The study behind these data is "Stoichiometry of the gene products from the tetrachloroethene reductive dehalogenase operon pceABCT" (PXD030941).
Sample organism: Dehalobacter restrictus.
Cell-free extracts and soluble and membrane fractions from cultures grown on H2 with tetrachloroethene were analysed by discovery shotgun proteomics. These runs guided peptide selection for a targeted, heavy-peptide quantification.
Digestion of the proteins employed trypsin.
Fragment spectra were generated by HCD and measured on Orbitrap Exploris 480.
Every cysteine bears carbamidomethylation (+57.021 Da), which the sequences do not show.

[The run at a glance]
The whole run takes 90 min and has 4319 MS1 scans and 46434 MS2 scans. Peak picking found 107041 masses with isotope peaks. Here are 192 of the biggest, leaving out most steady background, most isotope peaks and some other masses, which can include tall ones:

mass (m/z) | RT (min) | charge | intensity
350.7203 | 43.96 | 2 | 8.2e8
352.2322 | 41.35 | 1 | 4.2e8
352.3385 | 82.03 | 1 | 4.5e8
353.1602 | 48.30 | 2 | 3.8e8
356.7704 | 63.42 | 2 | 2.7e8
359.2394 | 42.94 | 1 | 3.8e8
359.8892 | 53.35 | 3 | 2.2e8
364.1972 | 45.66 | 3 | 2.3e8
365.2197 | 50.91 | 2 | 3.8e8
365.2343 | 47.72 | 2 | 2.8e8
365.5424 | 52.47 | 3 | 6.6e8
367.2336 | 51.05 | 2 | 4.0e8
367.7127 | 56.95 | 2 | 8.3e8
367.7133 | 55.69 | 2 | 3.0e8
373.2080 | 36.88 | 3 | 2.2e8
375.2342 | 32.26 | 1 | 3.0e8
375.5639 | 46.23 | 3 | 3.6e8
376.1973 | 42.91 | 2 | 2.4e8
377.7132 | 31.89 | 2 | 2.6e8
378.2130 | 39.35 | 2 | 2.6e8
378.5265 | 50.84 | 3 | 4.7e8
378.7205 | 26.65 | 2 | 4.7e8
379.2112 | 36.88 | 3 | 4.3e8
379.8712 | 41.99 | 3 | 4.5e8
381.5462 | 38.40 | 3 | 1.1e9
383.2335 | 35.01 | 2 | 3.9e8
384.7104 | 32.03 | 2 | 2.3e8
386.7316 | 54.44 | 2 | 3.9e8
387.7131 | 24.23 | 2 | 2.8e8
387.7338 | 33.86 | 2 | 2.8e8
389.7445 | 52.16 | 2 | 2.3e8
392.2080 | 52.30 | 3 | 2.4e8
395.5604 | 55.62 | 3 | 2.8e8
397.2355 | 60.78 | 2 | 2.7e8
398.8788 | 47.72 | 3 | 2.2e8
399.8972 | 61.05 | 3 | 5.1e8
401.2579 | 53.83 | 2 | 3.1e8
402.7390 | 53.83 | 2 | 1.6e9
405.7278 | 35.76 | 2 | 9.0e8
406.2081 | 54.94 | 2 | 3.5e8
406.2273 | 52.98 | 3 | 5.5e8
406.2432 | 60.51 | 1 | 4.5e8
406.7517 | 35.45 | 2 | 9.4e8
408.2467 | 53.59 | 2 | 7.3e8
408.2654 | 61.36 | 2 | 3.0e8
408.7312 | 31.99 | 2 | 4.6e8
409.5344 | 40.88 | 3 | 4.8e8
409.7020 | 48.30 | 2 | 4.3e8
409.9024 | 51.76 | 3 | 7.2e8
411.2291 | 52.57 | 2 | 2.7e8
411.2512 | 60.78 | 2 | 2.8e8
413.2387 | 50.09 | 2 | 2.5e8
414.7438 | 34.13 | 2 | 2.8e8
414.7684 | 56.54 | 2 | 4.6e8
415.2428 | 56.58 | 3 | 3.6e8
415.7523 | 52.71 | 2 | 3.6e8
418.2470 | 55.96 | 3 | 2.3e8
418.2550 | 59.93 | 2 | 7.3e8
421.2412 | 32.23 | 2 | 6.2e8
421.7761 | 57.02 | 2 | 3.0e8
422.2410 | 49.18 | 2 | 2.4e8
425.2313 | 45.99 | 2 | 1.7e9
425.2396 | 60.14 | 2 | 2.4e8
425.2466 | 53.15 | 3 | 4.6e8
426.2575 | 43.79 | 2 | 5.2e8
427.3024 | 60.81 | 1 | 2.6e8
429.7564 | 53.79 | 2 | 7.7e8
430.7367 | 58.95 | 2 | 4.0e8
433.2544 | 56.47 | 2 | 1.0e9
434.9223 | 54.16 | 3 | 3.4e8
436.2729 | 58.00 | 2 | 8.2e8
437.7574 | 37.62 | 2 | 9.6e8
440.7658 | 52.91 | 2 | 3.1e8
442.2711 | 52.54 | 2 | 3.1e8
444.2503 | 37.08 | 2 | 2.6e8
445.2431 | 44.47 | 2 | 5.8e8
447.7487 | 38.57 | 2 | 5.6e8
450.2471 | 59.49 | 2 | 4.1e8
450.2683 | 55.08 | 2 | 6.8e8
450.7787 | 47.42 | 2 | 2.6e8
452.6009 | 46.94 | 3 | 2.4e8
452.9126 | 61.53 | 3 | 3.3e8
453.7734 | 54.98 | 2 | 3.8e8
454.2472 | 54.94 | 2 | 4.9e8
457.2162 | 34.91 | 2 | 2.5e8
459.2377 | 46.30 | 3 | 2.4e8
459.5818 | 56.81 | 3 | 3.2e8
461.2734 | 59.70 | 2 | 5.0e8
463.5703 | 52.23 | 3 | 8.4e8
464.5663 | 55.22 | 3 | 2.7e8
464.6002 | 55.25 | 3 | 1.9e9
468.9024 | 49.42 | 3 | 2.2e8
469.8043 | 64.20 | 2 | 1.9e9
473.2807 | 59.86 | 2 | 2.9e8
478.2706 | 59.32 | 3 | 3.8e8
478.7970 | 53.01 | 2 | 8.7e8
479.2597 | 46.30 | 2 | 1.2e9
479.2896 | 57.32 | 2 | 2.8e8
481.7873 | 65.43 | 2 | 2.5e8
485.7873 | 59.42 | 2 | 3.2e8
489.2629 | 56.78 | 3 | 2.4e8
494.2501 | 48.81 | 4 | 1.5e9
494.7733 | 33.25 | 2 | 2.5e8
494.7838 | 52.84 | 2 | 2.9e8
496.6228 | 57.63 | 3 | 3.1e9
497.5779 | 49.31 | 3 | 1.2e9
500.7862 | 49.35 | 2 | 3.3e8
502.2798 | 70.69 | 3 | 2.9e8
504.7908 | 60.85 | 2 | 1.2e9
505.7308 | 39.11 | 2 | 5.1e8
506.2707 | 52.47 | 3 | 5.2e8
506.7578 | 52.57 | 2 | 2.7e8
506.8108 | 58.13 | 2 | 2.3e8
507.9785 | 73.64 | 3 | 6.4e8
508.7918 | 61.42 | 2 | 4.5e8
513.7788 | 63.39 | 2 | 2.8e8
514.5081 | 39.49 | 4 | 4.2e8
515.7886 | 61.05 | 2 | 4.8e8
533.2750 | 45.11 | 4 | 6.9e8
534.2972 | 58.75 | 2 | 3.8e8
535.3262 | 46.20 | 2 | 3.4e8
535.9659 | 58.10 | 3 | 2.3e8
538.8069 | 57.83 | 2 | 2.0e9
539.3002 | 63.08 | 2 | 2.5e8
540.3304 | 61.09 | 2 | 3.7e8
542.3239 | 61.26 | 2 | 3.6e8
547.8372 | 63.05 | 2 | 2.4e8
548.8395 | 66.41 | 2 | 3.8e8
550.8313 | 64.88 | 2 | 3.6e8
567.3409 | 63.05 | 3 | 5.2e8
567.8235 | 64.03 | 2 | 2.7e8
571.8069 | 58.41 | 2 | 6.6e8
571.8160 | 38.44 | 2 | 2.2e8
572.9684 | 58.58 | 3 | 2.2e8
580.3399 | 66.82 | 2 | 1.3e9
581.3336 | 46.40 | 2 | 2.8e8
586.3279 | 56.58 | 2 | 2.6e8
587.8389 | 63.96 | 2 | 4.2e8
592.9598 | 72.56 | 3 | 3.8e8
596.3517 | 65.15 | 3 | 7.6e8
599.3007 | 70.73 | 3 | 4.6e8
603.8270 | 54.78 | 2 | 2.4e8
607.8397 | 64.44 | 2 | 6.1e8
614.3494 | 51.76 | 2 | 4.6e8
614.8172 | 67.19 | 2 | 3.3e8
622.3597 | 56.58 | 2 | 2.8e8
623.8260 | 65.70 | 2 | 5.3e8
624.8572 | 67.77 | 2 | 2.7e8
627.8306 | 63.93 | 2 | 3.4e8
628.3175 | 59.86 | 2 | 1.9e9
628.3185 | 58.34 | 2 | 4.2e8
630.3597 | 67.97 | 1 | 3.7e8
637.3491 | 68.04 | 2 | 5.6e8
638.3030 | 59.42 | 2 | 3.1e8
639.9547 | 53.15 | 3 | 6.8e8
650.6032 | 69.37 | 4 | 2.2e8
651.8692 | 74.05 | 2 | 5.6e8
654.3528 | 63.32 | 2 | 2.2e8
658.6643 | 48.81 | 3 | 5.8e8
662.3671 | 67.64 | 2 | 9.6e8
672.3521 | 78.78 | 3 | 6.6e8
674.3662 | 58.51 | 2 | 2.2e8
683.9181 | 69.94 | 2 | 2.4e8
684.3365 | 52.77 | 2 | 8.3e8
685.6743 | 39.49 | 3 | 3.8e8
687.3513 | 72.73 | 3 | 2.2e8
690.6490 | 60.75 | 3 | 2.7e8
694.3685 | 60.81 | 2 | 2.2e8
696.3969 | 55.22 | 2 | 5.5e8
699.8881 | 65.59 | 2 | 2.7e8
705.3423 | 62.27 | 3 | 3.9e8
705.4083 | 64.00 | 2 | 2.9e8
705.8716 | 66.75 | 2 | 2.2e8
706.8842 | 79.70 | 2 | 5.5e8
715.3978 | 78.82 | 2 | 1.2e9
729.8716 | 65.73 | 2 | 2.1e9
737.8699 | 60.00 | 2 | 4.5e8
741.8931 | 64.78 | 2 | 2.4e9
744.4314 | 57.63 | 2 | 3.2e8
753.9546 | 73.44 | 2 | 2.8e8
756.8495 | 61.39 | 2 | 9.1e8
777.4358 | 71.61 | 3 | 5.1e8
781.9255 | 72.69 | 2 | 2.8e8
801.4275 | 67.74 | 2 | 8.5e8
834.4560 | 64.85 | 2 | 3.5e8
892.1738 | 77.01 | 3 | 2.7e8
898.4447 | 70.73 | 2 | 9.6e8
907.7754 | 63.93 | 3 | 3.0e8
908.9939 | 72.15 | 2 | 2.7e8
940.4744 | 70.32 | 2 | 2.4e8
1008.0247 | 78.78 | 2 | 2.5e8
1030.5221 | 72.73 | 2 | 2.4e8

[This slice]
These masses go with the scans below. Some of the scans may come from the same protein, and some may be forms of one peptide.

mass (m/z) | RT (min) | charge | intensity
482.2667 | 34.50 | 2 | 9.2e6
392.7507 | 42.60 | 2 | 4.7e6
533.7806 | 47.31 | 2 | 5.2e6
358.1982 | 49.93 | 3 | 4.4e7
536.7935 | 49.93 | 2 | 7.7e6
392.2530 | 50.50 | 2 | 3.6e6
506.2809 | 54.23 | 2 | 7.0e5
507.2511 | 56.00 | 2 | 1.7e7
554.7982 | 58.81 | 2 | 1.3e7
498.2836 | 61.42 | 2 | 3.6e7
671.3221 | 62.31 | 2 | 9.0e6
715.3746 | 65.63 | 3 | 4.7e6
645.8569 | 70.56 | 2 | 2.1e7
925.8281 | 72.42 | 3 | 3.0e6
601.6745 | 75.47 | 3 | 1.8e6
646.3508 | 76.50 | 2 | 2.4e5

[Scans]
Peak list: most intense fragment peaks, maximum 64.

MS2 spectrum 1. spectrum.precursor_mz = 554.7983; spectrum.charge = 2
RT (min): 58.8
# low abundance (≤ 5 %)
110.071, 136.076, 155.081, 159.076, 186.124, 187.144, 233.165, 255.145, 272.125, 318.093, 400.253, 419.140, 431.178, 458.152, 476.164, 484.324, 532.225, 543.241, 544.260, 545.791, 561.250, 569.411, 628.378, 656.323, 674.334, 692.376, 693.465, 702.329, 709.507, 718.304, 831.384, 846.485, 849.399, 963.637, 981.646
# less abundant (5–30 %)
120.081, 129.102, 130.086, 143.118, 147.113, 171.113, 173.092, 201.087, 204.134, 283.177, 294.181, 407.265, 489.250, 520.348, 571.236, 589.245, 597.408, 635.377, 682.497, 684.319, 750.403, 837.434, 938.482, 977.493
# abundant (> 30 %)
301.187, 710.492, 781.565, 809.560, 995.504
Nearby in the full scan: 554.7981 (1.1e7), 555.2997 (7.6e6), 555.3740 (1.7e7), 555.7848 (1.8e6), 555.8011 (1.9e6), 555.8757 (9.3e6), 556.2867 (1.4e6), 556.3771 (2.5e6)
Annotated peaks: {"y1": 147.113, "y2": 294.181, "y3": 407.265, "y4": 520.348, "y5": 635.377, "y6": 750.403, "y7": 837.434, "y8": 938.482, "y9": 995.504, "b2": 171.113, "b6": 589.245, "b7": 702.329, "y1-18": 129.102, "y1-17": 130.086, "y9-18": 977.493, "y9-18^2": 489.250, "b6-18": 571.236, "b7-18": 684.319, "a2": 143.118, "a6": 561.250, "a7": 674.334, "prec-18^2": 545.791, "int. SDD": 318.093, "int. TSDD": 419.140, "int. SDDI": 431.178, "imm F": 120.081}
Top candidate: IGTSDDILFK
How sure: near certain
Alternative assignments: -
Apparently also in the isolation window: RLLTILVPGK [z=2] - y2 204.134, y3 301.187, y4 400.253, b4 484.324, b5 597.408, b6 710.492, b7 809.560, b9 963.637

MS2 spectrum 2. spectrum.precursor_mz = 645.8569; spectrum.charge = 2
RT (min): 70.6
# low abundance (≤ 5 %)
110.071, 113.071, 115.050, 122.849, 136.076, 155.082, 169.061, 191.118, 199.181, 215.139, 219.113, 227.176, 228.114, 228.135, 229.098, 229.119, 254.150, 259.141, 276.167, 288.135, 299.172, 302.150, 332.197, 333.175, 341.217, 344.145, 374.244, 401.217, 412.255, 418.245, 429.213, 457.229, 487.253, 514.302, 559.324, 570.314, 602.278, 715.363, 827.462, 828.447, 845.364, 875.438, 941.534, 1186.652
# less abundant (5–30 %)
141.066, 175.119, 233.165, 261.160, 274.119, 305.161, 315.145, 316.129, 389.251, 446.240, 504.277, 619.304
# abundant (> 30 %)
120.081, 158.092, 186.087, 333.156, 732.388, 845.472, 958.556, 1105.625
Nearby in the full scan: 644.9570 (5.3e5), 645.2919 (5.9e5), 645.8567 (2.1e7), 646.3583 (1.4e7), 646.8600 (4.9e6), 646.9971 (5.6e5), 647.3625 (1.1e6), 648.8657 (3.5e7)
Annotated peaks: {"y1": 175.119, "y2": 276.167, "y3": 389.251, "y4": 504.277, "y5": 619.304, "y6": 732.388, "y7": 845.472, "y8": 958.556, "y9": 1105.625, "b2": 186.087, "b3": 333.156, "b4": 446.240, "b5": 559.324, "y2-17": 259.141, "y4-17": 487.253, "y5-17": 602.278, "y6-17": 715.363, "y7-18": 827.462, "y7-17": 828.447, "y8-17": 941.534, "b2-17": 169.061, "b3-18": 315.145, "b3-17": 316.129, "b4-17": 429.213, "a2": 158.092, "a3": 305.161, "a4": 418.245, "int. AF-28": 191.118, "int. IL-28": 199.181, "int. IT": 215.139, "int. AF": 219.113, "int. IL": 227.176, "int. ID": 229.119, "int. FI-28": 233.165, "int. FI": 261.160, "int. AFI": 332.197, "int. IDD": 344.145, "int. FIL": 374.244, "int. LIDD": 457.229, "imm F": 120.081}
Top candidate: NAFILIDDITR
How sure: near certain
Alternative assignments: -

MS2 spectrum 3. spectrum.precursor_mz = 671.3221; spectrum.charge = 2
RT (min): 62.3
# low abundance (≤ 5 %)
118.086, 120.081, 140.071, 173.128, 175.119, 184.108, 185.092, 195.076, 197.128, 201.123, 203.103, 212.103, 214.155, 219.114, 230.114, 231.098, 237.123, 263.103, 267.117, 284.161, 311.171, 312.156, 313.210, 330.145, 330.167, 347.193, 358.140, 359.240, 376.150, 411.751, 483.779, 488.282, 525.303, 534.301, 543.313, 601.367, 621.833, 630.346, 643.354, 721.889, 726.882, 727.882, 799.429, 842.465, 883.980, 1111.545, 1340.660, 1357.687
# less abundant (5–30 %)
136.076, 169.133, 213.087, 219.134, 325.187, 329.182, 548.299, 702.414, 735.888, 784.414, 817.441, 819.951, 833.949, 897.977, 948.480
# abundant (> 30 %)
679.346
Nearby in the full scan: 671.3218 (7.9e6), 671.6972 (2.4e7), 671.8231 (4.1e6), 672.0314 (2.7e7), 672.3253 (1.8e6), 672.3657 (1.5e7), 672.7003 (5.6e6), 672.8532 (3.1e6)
Annotated peaks: {"y1": 175.119, "y3": 359.240, "y4": 488.282, "y5": 601.367, "y6": 702.414, "y7": 817.441, "y8": 948.480, "y9": 1111.545, "b2": 231.098, "y7-18": 799.429, "b2-18": 213.087, "b3-18": 376.150, "a2": 203.103, "int. DTI-18": 312.156, "int. DTI": 330.167, "imm Y": 136.076}
Top candidate: ETYMDTIEALR
How sure: near certain
Alternative assignments: -

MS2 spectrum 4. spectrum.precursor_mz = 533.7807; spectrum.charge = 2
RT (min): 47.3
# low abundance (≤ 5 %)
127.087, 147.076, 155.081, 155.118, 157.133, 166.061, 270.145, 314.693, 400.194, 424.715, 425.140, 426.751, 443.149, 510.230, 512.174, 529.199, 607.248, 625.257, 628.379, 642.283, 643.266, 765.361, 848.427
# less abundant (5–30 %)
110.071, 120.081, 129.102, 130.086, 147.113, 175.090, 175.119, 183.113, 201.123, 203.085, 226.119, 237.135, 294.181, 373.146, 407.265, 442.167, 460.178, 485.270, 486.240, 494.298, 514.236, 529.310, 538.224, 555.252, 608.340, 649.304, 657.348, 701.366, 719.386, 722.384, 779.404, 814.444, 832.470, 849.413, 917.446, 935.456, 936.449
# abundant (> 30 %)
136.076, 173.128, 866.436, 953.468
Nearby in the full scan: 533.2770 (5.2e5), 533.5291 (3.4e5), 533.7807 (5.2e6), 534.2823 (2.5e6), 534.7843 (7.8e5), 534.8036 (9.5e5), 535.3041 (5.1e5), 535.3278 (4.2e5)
Annotated peaks: {"y1": 147.113, "y2": 294.181, "y3": 407.265, "y4": 494.298, "y5": 608.340, "y6": 722.384, "y7": 779.404, "y8": 866.436, "y9": 953.468, "b2": 201.123, "y1-18": 129.102, "y1-17": 130.086, "y8-18": 848.427, "y8-17": 849.413, "y8-18^2": 424.715, "y9-18": 935.456, "y9-17": 936.449, "b2-18": 183.113, "b3-18": 270.145, "b6-18": 555.252, "b7-18": 642.283, "b7-17": 643.266, "a2": 173.128, "int. SGNN": 373.146, "imm F": 120.081}
Top candidate: ISSGNNSIFK
How sure: near certain
Alternative assignments: -

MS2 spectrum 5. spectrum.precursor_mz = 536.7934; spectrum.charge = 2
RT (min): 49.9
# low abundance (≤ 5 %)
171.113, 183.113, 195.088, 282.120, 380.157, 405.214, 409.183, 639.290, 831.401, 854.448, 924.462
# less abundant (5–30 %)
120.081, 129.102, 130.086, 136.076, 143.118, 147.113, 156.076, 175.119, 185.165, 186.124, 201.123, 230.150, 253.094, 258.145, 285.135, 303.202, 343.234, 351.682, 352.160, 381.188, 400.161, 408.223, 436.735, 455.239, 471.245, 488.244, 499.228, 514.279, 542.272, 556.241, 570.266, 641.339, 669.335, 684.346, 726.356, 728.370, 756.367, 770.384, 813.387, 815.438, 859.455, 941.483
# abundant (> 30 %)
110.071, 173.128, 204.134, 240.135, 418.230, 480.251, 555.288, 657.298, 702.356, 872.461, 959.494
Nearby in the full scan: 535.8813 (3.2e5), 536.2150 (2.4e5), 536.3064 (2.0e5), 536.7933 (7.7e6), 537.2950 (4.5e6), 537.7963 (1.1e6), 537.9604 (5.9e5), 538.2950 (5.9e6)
Annotated peaks: {"y1": 147.113, "y2": 204.134, "y3": 303.202, "y4": 418.230, "y5": 555.288, "y6": 702.356, "y6^2": 351.682, "y7": 815.438, "y7^2": 408.223, "y8": 872.461, "y8^2": 436.735, "y9": 959.494, "y9^2": 480.251, "b2": 201.123, "b3": 258.145, "b7": 770.384, "y1-18": 129.102, "y1-17": 130.086, "y2-18": 186.124, "y6-18": 684.346, "y8-18": 854.448, "y9-18": 941.483, "y9-18^2": 471.245, "b2-18": 183.113, "b3-18": 240.135, "a2": 173.128, "a3": 230.150, "int. GI-28": 143.118, "int. GI": 171.113, "int. HD": 253.094, "int. FH": 285.135, "int. HDV": 352.160, "int. FHD": 400.161, "int. SGIF": 405.214, "int. HDVG": 409.183, "int. GIFH": 455.239, "int. FHDV": 499.228, "imm H": 110.071, "imm F": 120.081}
Top candidate: ISGIFHDVGK
How sure: near certain
Alternative assignments: -

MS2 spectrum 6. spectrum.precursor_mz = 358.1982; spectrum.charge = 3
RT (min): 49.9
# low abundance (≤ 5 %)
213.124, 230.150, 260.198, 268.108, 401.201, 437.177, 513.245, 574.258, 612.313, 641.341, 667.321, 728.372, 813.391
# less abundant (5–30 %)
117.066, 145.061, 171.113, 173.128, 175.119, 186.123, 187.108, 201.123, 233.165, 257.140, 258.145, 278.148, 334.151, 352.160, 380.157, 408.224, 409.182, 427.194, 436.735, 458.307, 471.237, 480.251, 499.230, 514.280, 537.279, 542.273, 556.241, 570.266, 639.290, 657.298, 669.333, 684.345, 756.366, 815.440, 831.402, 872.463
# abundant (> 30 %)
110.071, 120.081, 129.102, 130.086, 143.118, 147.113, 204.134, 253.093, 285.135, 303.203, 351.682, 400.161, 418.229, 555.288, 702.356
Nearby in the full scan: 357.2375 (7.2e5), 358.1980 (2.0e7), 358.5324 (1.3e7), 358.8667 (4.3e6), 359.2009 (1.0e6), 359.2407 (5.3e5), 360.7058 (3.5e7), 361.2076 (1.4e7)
Same neutral mass as scan 5, at another charge and at about the same time. Recurring here: that scan's y5, y6, y6^2, y7, y7^2, y8, y8^2 and y9^2.
Annotated peaks: {"y1": 147.113, "y2": 204.134, "y3": 303.203, "y4": 418.229, "y5": 555.288, "y5^2": 278.148, "y6": 702.356, "y6^2": 351.682, "y7": 815.440, "y7^2": 408.224, "y8": 872.463, "y8^2": 436.735, "y9^2": 480.251, "b2": 201.123, "b3": 258.145, "y1-18": 129.102, "y1-17": 130.086, "y2-18": 186.123, "y2-17": 187.108, "y4-17": 401.201, "y5-18": 537.279, "y6-18": 684.345, "a2": 173.128, "a3": 230.150, "int. SG-28": 117.066, "int. GI-28": 143.118, "int. SG": 145.061, "int. GI": 171.113, "int. HD": 253.093, "int. FH-28": 257.140, "int. FH": 285.135, "int. HDV": 352.160, "int. FHD": 400.161, "int. HDVG": 409.182, "int. FHDV": 499.230, "int. IFHD": 513.245, "imm H": 110.071, "imm F": 120.081}
Top candidate: ISGIFHDVGK
How sure: near certain
Alternative assignments: -

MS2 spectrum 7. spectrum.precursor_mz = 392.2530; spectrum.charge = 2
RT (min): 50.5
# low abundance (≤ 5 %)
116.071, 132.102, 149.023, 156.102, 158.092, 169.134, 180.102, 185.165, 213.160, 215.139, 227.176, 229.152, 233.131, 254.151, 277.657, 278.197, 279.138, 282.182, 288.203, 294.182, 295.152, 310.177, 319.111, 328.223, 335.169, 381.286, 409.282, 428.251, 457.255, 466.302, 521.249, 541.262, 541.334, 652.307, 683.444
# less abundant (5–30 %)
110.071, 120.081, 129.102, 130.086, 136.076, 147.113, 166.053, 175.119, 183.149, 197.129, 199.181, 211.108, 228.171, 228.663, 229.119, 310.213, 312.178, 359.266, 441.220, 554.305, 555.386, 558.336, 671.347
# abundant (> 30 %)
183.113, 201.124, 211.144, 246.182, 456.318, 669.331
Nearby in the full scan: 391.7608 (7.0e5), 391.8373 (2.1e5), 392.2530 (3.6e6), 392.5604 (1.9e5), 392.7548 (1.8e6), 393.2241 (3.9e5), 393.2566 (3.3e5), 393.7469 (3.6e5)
Annotated peaks: {"y1": 147.113, "y2": 246.182, "y3": 359.266, "y4": 456.318, "y4^2": 228.663, "y5": 555.386, "y5^2": 278.197, "b2": 229.119, "y1-18": 129.102, "y1-17": 130.086, "y2-18": 228.171, "y2-17": 229.152, "b2-18": 211.108, "b3-18": 310.177, "a2": 201.124, "int. VP-28": 169.134, "int. PI-28": 183.149, "int. IV-28": 185.165, "int. VP": 197.129, "int. PI": 211.144, "int. IV": 213.160, "int. VPI": 310.213, "int. VVPI": 409.282}
Top candidate: EVVPIVK
How sure: near certain
Alternative assignments: -

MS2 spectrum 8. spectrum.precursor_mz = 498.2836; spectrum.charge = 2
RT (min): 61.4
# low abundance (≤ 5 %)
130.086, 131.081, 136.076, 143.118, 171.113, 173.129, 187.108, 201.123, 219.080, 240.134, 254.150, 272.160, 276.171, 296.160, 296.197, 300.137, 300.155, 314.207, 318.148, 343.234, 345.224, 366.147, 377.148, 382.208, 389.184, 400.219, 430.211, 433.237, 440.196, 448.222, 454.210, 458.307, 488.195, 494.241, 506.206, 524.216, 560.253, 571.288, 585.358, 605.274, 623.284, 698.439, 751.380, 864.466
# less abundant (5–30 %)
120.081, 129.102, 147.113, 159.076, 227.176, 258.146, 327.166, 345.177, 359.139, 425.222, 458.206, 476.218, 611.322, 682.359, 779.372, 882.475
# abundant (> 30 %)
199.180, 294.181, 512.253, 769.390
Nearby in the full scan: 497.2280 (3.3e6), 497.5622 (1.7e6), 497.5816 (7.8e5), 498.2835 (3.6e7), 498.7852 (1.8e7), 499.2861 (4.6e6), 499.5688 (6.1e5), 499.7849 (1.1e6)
Annotated peaks: {"y1": 147.113, "y2": 294.181, "y3": 425.222, "y4": 512.253, "y5": 611.322, "y6": 682.359, "y7": 769.390, "y8": 882.475, "b2": 227.176, "b3": 314.207, "y1-18": 129.102, "y1-17": 130.086, "y2-18": 276.171, "y4-18": 494.241, "y7-18": 751.380, "y8-18": 864.466, "b3-18": 296.197, "a2": 199.180, "int. SA-28": 131.081, "int. AV-28": 143.118, "int. SA": 159.076, "int. AV": 171.113, "int. LS-28": 173.129, "int. VS": 187.108, "int. LS": 201.123, "int. SM": 219.080, "int. SAV-18": 240.134, "int. LSA-18": 254.150, "int. SAV": 258.146, "int. LSA": 272.160, "int. VSM-18": 300.137, "int. VSM": 318.148, "int. SAVS": 345.177, "int. SMF": 366.147, "int. AVSM": 389.184, "imm F": 120.081}
Top candidate: ILSAVSMFK
How sure: near certain
Alternative assignments: -

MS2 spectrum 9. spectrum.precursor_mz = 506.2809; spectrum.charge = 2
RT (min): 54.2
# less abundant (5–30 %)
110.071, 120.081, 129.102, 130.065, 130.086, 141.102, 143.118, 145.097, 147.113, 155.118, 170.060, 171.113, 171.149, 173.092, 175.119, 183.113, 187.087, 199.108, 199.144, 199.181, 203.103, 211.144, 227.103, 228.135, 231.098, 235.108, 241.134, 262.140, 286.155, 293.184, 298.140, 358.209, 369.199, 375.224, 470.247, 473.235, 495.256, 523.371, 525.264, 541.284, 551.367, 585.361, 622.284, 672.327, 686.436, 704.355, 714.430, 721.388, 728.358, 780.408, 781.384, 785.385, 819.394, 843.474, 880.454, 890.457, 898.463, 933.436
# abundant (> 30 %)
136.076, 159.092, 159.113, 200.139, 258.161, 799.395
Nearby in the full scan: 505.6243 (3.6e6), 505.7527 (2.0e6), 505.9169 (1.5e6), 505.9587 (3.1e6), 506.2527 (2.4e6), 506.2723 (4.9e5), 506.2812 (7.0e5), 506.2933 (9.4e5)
Compared with scan 8, the neutral mass is about 15.99 Da heavier. Recurring here: scan 8's y1. Shifted by that mass: scan 8's y7 to 785.385, y8 to 898.463.
Annotated peaks: {"y1": 147.113, "y7": 785.385, "y8": 898.463, "y1-18": 129.102, "y1-17": 130.086, "y7-64": 721.388, "y8-18": 880.454, "a2": 199.181, "imm F": 120.081}
Top candidate: ILSAVSM[Oxidation]FK
How sure: likely
Alternative assignments: -
Apparently also in the isolation window: IIRPAYESPLIDK [z=3] - y2 262.140, y3 375.224, b5 551.367, y5 585.361, b6 714.430, b7 843.474

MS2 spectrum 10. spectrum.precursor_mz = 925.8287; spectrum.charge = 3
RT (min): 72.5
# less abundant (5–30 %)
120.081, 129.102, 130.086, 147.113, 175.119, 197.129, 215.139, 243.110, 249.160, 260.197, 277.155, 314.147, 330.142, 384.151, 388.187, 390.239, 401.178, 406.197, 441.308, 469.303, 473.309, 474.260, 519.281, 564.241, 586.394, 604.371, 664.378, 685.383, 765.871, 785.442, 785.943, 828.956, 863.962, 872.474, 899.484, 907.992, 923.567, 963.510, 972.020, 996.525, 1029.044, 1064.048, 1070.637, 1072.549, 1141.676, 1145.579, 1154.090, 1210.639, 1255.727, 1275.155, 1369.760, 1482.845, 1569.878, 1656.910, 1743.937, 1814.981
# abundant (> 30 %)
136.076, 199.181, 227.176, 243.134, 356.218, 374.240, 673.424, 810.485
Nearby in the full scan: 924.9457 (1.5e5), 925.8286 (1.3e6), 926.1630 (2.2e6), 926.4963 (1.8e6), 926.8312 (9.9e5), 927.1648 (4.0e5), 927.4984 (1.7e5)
Annotated peaks: {"y1": 147.113, "y2": 260.197, "y3": 374.240, "y4": 473.309, "y5": 586.394, "y6": 673.424, "y7": 810.485, "y8": 923.567, "y9": 1070.637, "y10": 1141.676, "y11": 1255.727, "y12": 1369.760, "y12^2": 685.383, "y13": 1482.845, "y14": 1569.878, "y14^2": 785.442, "y15": 1656.910, "y15^2": 828.956, "y16": 1743.937, "y16^2": 872.474, "y17": 1814.981, "y17^2": 907.992, "y18^2": 972.020, "y19^2": 1029.044, "y21^2": 1154.090, "y22^2": 1210.639, "y23^2": 1275.155, "b2": 227.176, "b3": 356.218, "b4": 469.303, "y1-18": 129.102, "y1-17": 130.086, "y16-17^2": 863.962, "y17-17^2": 899.484, "y18-17^2": 963.510, "y20-17^2": 1064.048, "y21-17^2": 1145.579, "a2": 199.181, "a4": 441.308, "int. LE-28": 215.139, "int. NQ": 243.110, "int. LE": 243.134, "int. IY-28": 249.160, "int. IY": 277.155, "int. NQA": 314.147, "int. SNQ": 330.142, "int. EIY-18": 388.187, "int. SNQA": 401.178, "int. EIY": 406.197, "int. LEIY": 519.281, "imm F": 120.081, "imm Y": 136.076, "y14^2 M+1": 785.943}
Top candidate: LLEIYSNQASSSINNAFLHSLVNIK
How sure: near certain
Alternative assignments: -

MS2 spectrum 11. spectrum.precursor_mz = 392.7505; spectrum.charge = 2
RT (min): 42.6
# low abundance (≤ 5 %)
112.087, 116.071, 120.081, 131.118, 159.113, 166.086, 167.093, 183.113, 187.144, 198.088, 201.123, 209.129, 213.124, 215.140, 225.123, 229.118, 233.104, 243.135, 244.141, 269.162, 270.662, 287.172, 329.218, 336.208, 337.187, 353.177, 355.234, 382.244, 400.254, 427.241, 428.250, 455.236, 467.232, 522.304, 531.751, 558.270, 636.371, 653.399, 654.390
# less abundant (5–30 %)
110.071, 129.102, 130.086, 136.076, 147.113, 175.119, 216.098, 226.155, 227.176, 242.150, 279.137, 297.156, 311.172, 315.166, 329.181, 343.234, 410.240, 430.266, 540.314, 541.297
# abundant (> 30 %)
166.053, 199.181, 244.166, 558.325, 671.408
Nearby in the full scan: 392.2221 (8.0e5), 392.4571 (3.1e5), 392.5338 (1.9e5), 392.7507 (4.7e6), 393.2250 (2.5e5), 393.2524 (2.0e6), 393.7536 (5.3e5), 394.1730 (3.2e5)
Annotated peaks: {"y1": 147.113, "y2": 244.166, "y3": 343.234, "y4": 430.266, "y5": 558.325, "y6": 671.408, "y6^2": 336.208, "b2": 227.176, "b3": 355.234, "y1-18": 129.102, "y1-17": 130.086, "y2-18": 226.155, "y5-18": 540.314, "y5-17": 541.297, "y5-18^2": 270.662, "y6-18": 653.399, "a2": 199.181, "int. QS-18": 198.088, "int. QS": 216.098, "int. LQ": 242.150, "int. QSV-18": 297.156, "int. LQS-18": 311.172, "int. QSV": 315.166, "int. LQS": 329.181, "int. LQSV": 428.250}
Top candidate: ILQSVPK
How sure: near certain
Alternative assignments: -

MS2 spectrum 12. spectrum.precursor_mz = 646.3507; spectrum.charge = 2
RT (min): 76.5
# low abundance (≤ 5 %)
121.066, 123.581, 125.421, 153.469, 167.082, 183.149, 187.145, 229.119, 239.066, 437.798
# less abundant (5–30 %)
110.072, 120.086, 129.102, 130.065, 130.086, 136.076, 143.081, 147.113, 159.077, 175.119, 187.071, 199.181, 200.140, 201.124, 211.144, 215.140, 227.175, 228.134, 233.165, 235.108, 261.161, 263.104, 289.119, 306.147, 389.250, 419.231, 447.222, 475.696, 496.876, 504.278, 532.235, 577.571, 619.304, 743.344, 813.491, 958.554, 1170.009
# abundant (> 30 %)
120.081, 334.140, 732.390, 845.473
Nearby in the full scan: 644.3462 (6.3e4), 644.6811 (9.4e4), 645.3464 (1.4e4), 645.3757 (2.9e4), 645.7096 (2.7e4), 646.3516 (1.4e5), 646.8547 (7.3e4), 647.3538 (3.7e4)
Against scan 2, the neutral mass is about 0.99 Da heavier. The peaks in common include scan 2's y1, y3, y4, y5, y6, y7 and y8. Moved by the same mass: scan 2's b2 to 187.071, b3 to 334.140, b4 to 447.222.
Annotated peaks: {"y1": 175.119, "y3": 389.250, "y4": 504.278, "y5": 619.304, "y6": 732.390, "y7": 845.473, "y8": 958.554, "b2": 187.071, "b3": 334.140, "b4": 447.222, "a2": 159.077, "a3": 306.147, "a4": 419.231, "int. IT-28": 187.145, "int. IL-28": 199.181, "int. ID-28": 201.124, "int. IT": 215.140, "int. IL": 227.175, "int. ID": 229.119, "int. FI-28": 233.165, "int. FI": 261.161, "imm F": 120.081}
Top candidate: N[Deamidated]AFILIDDITR
How sure: near certain
Alternative assignments: -

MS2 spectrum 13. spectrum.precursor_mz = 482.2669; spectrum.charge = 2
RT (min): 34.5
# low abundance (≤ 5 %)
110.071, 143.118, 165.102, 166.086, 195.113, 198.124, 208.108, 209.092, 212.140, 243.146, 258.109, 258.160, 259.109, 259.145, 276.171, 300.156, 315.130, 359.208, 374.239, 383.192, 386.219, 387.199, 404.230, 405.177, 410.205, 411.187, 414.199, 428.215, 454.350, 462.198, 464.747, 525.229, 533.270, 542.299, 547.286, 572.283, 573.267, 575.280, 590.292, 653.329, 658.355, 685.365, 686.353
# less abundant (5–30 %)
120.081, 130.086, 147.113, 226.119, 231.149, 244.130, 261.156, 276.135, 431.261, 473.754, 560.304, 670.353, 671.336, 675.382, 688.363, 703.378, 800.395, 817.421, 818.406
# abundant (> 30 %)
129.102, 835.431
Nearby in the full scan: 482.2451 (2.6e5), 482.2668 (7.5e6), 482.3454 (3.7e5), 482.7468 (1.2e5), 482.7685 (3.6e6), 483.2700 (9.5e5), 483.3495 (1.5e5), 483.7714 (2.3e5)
Annotated peaks: {"y1": 147.113, "y2": 261.156, "y3": 374.239, "y4": 431.261, "y5": 560.304, "y6": 688.363, "y7": 835.431, "b2": 276.171, "b3": 404.230, "b4": 533.270, "b5": 590.292, "b6": 703.378, "b7": 817.421, "y1-18": 129.102, "y1-17": 130.086, "y2-18": 243.146, "y2-17": 244.130, "y5-18": 542.299, "y6-18": 670.353, "y6-17": 671.336, "y7-17": 818.406, "b2-18": 258.160, "b2-17": 259.145, "b3-18": 386.219, "b3-17": 387.199, "b5-18": 572.283, "b5-17": 573.267, "b6-18": 685.365, "b6-17": 686.353, "b7-17": 800.395, "a6": 675.382, "prec-17^2": 473.754, "int. QE": 258.109, "int. FQ": 276.135, "int. EGL": 300.156, "int. QEG": 315.130, "int. FQE": 405.177, "int. EGLN": 414.199, "int. QEGL": 428.215, "int. FQEG": 462.198, "imm F": 120.081}
Top candidate: KFQEGLNK
How sure: near certain
Alternative assignments: -

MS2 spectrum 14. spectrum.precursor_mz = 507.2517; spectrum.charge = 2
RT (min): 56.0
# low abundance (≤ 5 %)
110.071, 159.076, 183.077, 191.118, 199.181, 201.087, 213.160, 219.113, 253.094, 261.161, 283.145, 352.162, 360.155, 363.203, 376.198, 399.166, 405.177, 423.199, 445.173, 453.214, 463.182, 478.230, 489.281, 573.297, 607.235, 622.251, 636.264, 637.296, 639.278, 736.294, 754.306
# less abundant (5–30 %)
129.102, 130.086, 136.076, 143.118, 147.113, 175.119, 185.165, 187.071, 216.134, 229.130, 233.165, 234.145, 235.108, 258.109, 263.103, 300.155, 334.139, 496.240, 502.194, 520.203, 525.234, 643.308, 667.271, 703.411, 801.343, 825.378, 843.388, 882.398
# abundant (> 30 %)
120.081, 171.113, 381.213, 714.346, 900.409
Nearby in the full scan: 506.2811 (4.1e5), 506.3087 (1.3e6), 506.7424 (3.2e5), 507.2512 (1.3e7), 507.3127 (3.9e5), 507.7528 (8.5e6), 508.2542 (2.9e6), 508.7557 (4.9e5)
Annotated peaks: {"y1": 147.113, "y2": 234.145, "y3": 381.213, "y4": 496.240, "y5": 643.308, "y6": 714.346, "y7": 843.388, "y8": 900.409, "b2": 171.113, "b3": 300.155, "y1-18": 129.102, "y1-17": 130.086, "y2-18": 216.134, "y3-18": 363.203, "y4-18": 478.230, "y7-18": 825.378, "y8-18": 882.398, "a2": 143.118, "int. GE-28": 159.076, "int. EA-18": 183.077, "int. GE": 187.071, "int. AF-28": 191.118, "int. EA": 201.087, "int. AF": 219.113, "int. FS": 235.108, "int. GEA": 258.109, "int. FD": 263.103, "int. AFD": 334.139, "int. GEAF": 405.177, "int. EAFD": 463.182, "imm F": 120.081}
Top candidate: IGEAFDFSK
How sure: near certain
Alternative assignments: -

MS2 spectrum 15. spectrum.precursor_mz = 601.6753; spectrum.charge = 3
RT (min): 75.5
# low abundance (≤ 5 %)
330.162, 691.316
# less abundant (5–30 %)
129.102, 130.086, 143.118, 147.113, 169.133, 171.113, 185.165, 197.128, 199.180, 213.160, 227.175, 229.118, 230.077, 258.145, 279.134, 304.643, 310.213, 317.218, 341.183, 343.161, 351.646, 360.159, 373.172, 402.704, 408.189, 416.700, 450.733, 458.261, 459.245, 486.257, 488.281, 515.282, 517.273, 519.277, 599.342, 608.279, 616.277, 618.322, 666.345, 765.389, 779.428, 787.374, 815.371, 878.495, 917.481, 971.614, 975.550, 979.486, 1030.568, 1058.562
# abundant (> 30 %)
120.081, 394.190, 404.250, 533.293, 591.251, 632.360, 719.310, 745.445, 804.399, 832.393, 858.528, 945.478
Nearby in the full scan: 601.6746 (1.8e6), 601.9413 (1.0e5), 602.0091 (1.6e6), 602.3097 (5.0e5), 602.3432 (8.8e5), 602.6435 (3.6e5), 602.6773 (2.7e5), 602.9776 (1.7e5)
Annotated peaks: {"y1": 147.113, "y3": 317.218, "y4": 404.250, "y5": 533.293, "y6": 632.360, "y7": 745.445, "y8": 858.528, "y9": 971.614, "b5": 591.251, "b6": 719.310, "b6^2": 360.159, "b7": 832.393, "b7^2": 416.700, "b8": 945.478, "b9": 1058.562, "y1-18": 129.102, "y1-17": 130.086, "y5-18": 515.282, "y5-18^2": 258.145, "b6-17^2": 351.646, "b7-17": 815.371, "b7-17^2": 408.189, "a6": 691.316, "a7": 804.399, "a8": 917.481, "a9": 1030.568, "int. GI-28": 143.118, "int. GI": 171.113, "int. LV-28": 185.165, "int. LL-28": 199.180, "int. LV": 213.160, "int. LL": 227.175, "int. VE": 229.118, "int. VESG": 373.172, "imm F": 120.081}
Top candidate: GDRFDQLLLLVESGIK
How sure: very likely
Alternative assignments: -

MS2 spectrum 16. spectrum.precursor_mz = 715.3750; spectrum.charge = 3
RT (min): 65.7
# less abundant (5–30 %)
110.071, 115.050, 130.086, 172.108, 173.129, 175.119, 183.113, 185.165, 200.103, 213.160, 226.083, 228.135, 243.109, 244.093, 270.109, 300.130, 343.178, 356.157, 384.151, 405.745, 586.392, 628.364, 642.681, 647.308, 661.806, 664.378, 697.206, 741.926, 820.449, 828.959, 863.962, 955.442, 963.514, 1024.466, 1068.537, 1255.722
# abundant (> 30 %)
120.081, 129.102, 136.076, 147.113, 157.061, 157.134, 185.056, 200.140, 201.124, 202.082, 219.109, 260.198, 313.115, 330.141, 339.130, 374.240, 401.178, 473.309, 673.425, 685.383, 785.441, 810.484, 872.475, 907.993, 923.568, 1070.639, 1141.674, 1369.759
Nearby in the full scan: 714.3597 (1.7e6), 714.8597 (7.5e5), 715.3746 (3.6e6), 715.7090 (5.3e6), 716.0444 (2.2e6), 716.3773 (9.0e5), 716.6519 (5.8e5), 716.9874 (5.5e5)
Compared with scan 10, the neutral mass is about 631.36 Da lighter. Shared peaks include that scan's y10, y11, y12, y12^2, y14^2, y15^2, y16^2 and y17^2.
Annotated peaks: {"y1": 147.113, "y2": 260.198, "y3": 374.240, "y4": 473.309, "y5": 586.392, "y6": 673.425, "y7": 810.484, "y7^2": 405.745, "y8": 923.568, "y9": 1070.639, "y10": 1141.674, "y11": 1255.722, "y11^2": 628.364, "y12": 1369.759, "y12^2": 685.383, "y13^2": 741.926, "y14^2": 785.441, "y15^2": 828.959, "y16^2": 872.475, "y17^2": 907.993, "b2": 202.082, "b3": 330.141, "b4": 401.178, "y1-18": 129.102, "y1-17": 130.086, "y15-17^2": 820.449, "y16-17^2": 863.962, "y18-17^2": 963.514, "b2-17": 185.056, "b3-17": 313.115, "b4-17": 384.151, "int. QA-28": 172.108, "int. SI-28": 173.129, "int. SI-18": 183.113, "int. LV-28": 185.165, "int. QA": 200.103, "int. IN-28": 200.140, "int. SI": 201.124, "int. LV": 213.160, "int. IN": 228.135, "int. NQ": 243.109, "int. NNA": 300.130, "imm H": 110.071, "imm F": 120.081}
Top candidate: SNQASSSINNAFLHSLVNIK
How sure: near certain
Alternative assignments: -

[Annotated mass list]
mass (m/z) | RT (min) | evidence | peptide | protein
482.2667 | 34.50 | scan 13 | KFQEGLNK | Stage 0 sporulation protein A homolog (A0A857DLD9)
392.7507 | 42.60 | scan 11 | ILQSVPK | Stage 0 sporulation protein A homolog (A0A857DLD9)
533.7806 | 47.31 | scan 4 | ISSGNNSIFK | Stage 0 sporulation protein A homolog (A0A857DLD9)
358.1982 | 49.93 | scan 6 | ISGIFHDVGK | Stage 0 sporulation protein A homolog (A0A857DLD9)
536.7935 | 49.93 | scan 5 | ISGIFHDVGK | Stage 0 sporulation protein A homolog (A0A857DLD9)
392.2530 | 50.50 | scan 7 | EVVPIVK | Stage 0 sporulation protein A homolog (A0A857DLD9)
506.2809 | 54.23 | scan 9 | ILSAVSM[Oxidation]FK (uncertain) | Stage 0 sporulation protein A homolog (A0A857DLD9), if the peptide is right
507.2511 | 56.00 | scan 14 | IGEAFDFSK | Stage 0 sporulation protein A homolog (A0A857DLD9)
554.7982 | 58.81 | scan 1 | IGTSDDILFK | Stage 0 sporulation protein A homolog (A0A857DLD9)
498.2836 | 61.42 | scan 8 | ILSAVSMFK | Stage 0 sporulation protein A homolog (A0A857DLD9)
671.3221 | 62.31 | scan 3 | ETYMDTIEALR | Stage 0 sporulation protein A homolog (A0A857DLD9)
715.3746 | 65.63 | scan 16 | SNQASSSINNAFLHSLVNIK | Stage 0 sporulation protein A homolog (A0A857DLD9)
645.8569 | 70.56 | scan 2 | NAFILIDDITR | Stage 0 sporulation protein A homolog (A0A857DLD9)
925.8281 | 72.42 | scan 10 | LLEIYSNQASSSINNAFLHSLVNIK | Stage 0 sporulation protein A homolog (A0A857DLD9)
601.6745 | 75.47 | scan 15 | GDRFDQLLLLVESGIK | Stage 0 sporulation protein A homolog (A0A857DLD9)
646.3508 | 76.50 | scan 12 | N[Deamidated]AFILIDDITR | Stage 0 sporulation protein A homolog (A0A857DLD9)

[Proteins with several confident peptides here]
- Scans 1, 2, 3, 4, 5, 6, 7, 8, 10, 11, 12, 13, 14, 15 and 16: 13 peptides of Stage 0 sporulation protein A homolog (GQ588_13725, A0A857DLD9). These scans cover residues 114-129, 139-153, 179-199, 267-291, 304-314, 338-346, 354-373 and 395-410 of its 500 residues. Scan 9 may belong here too.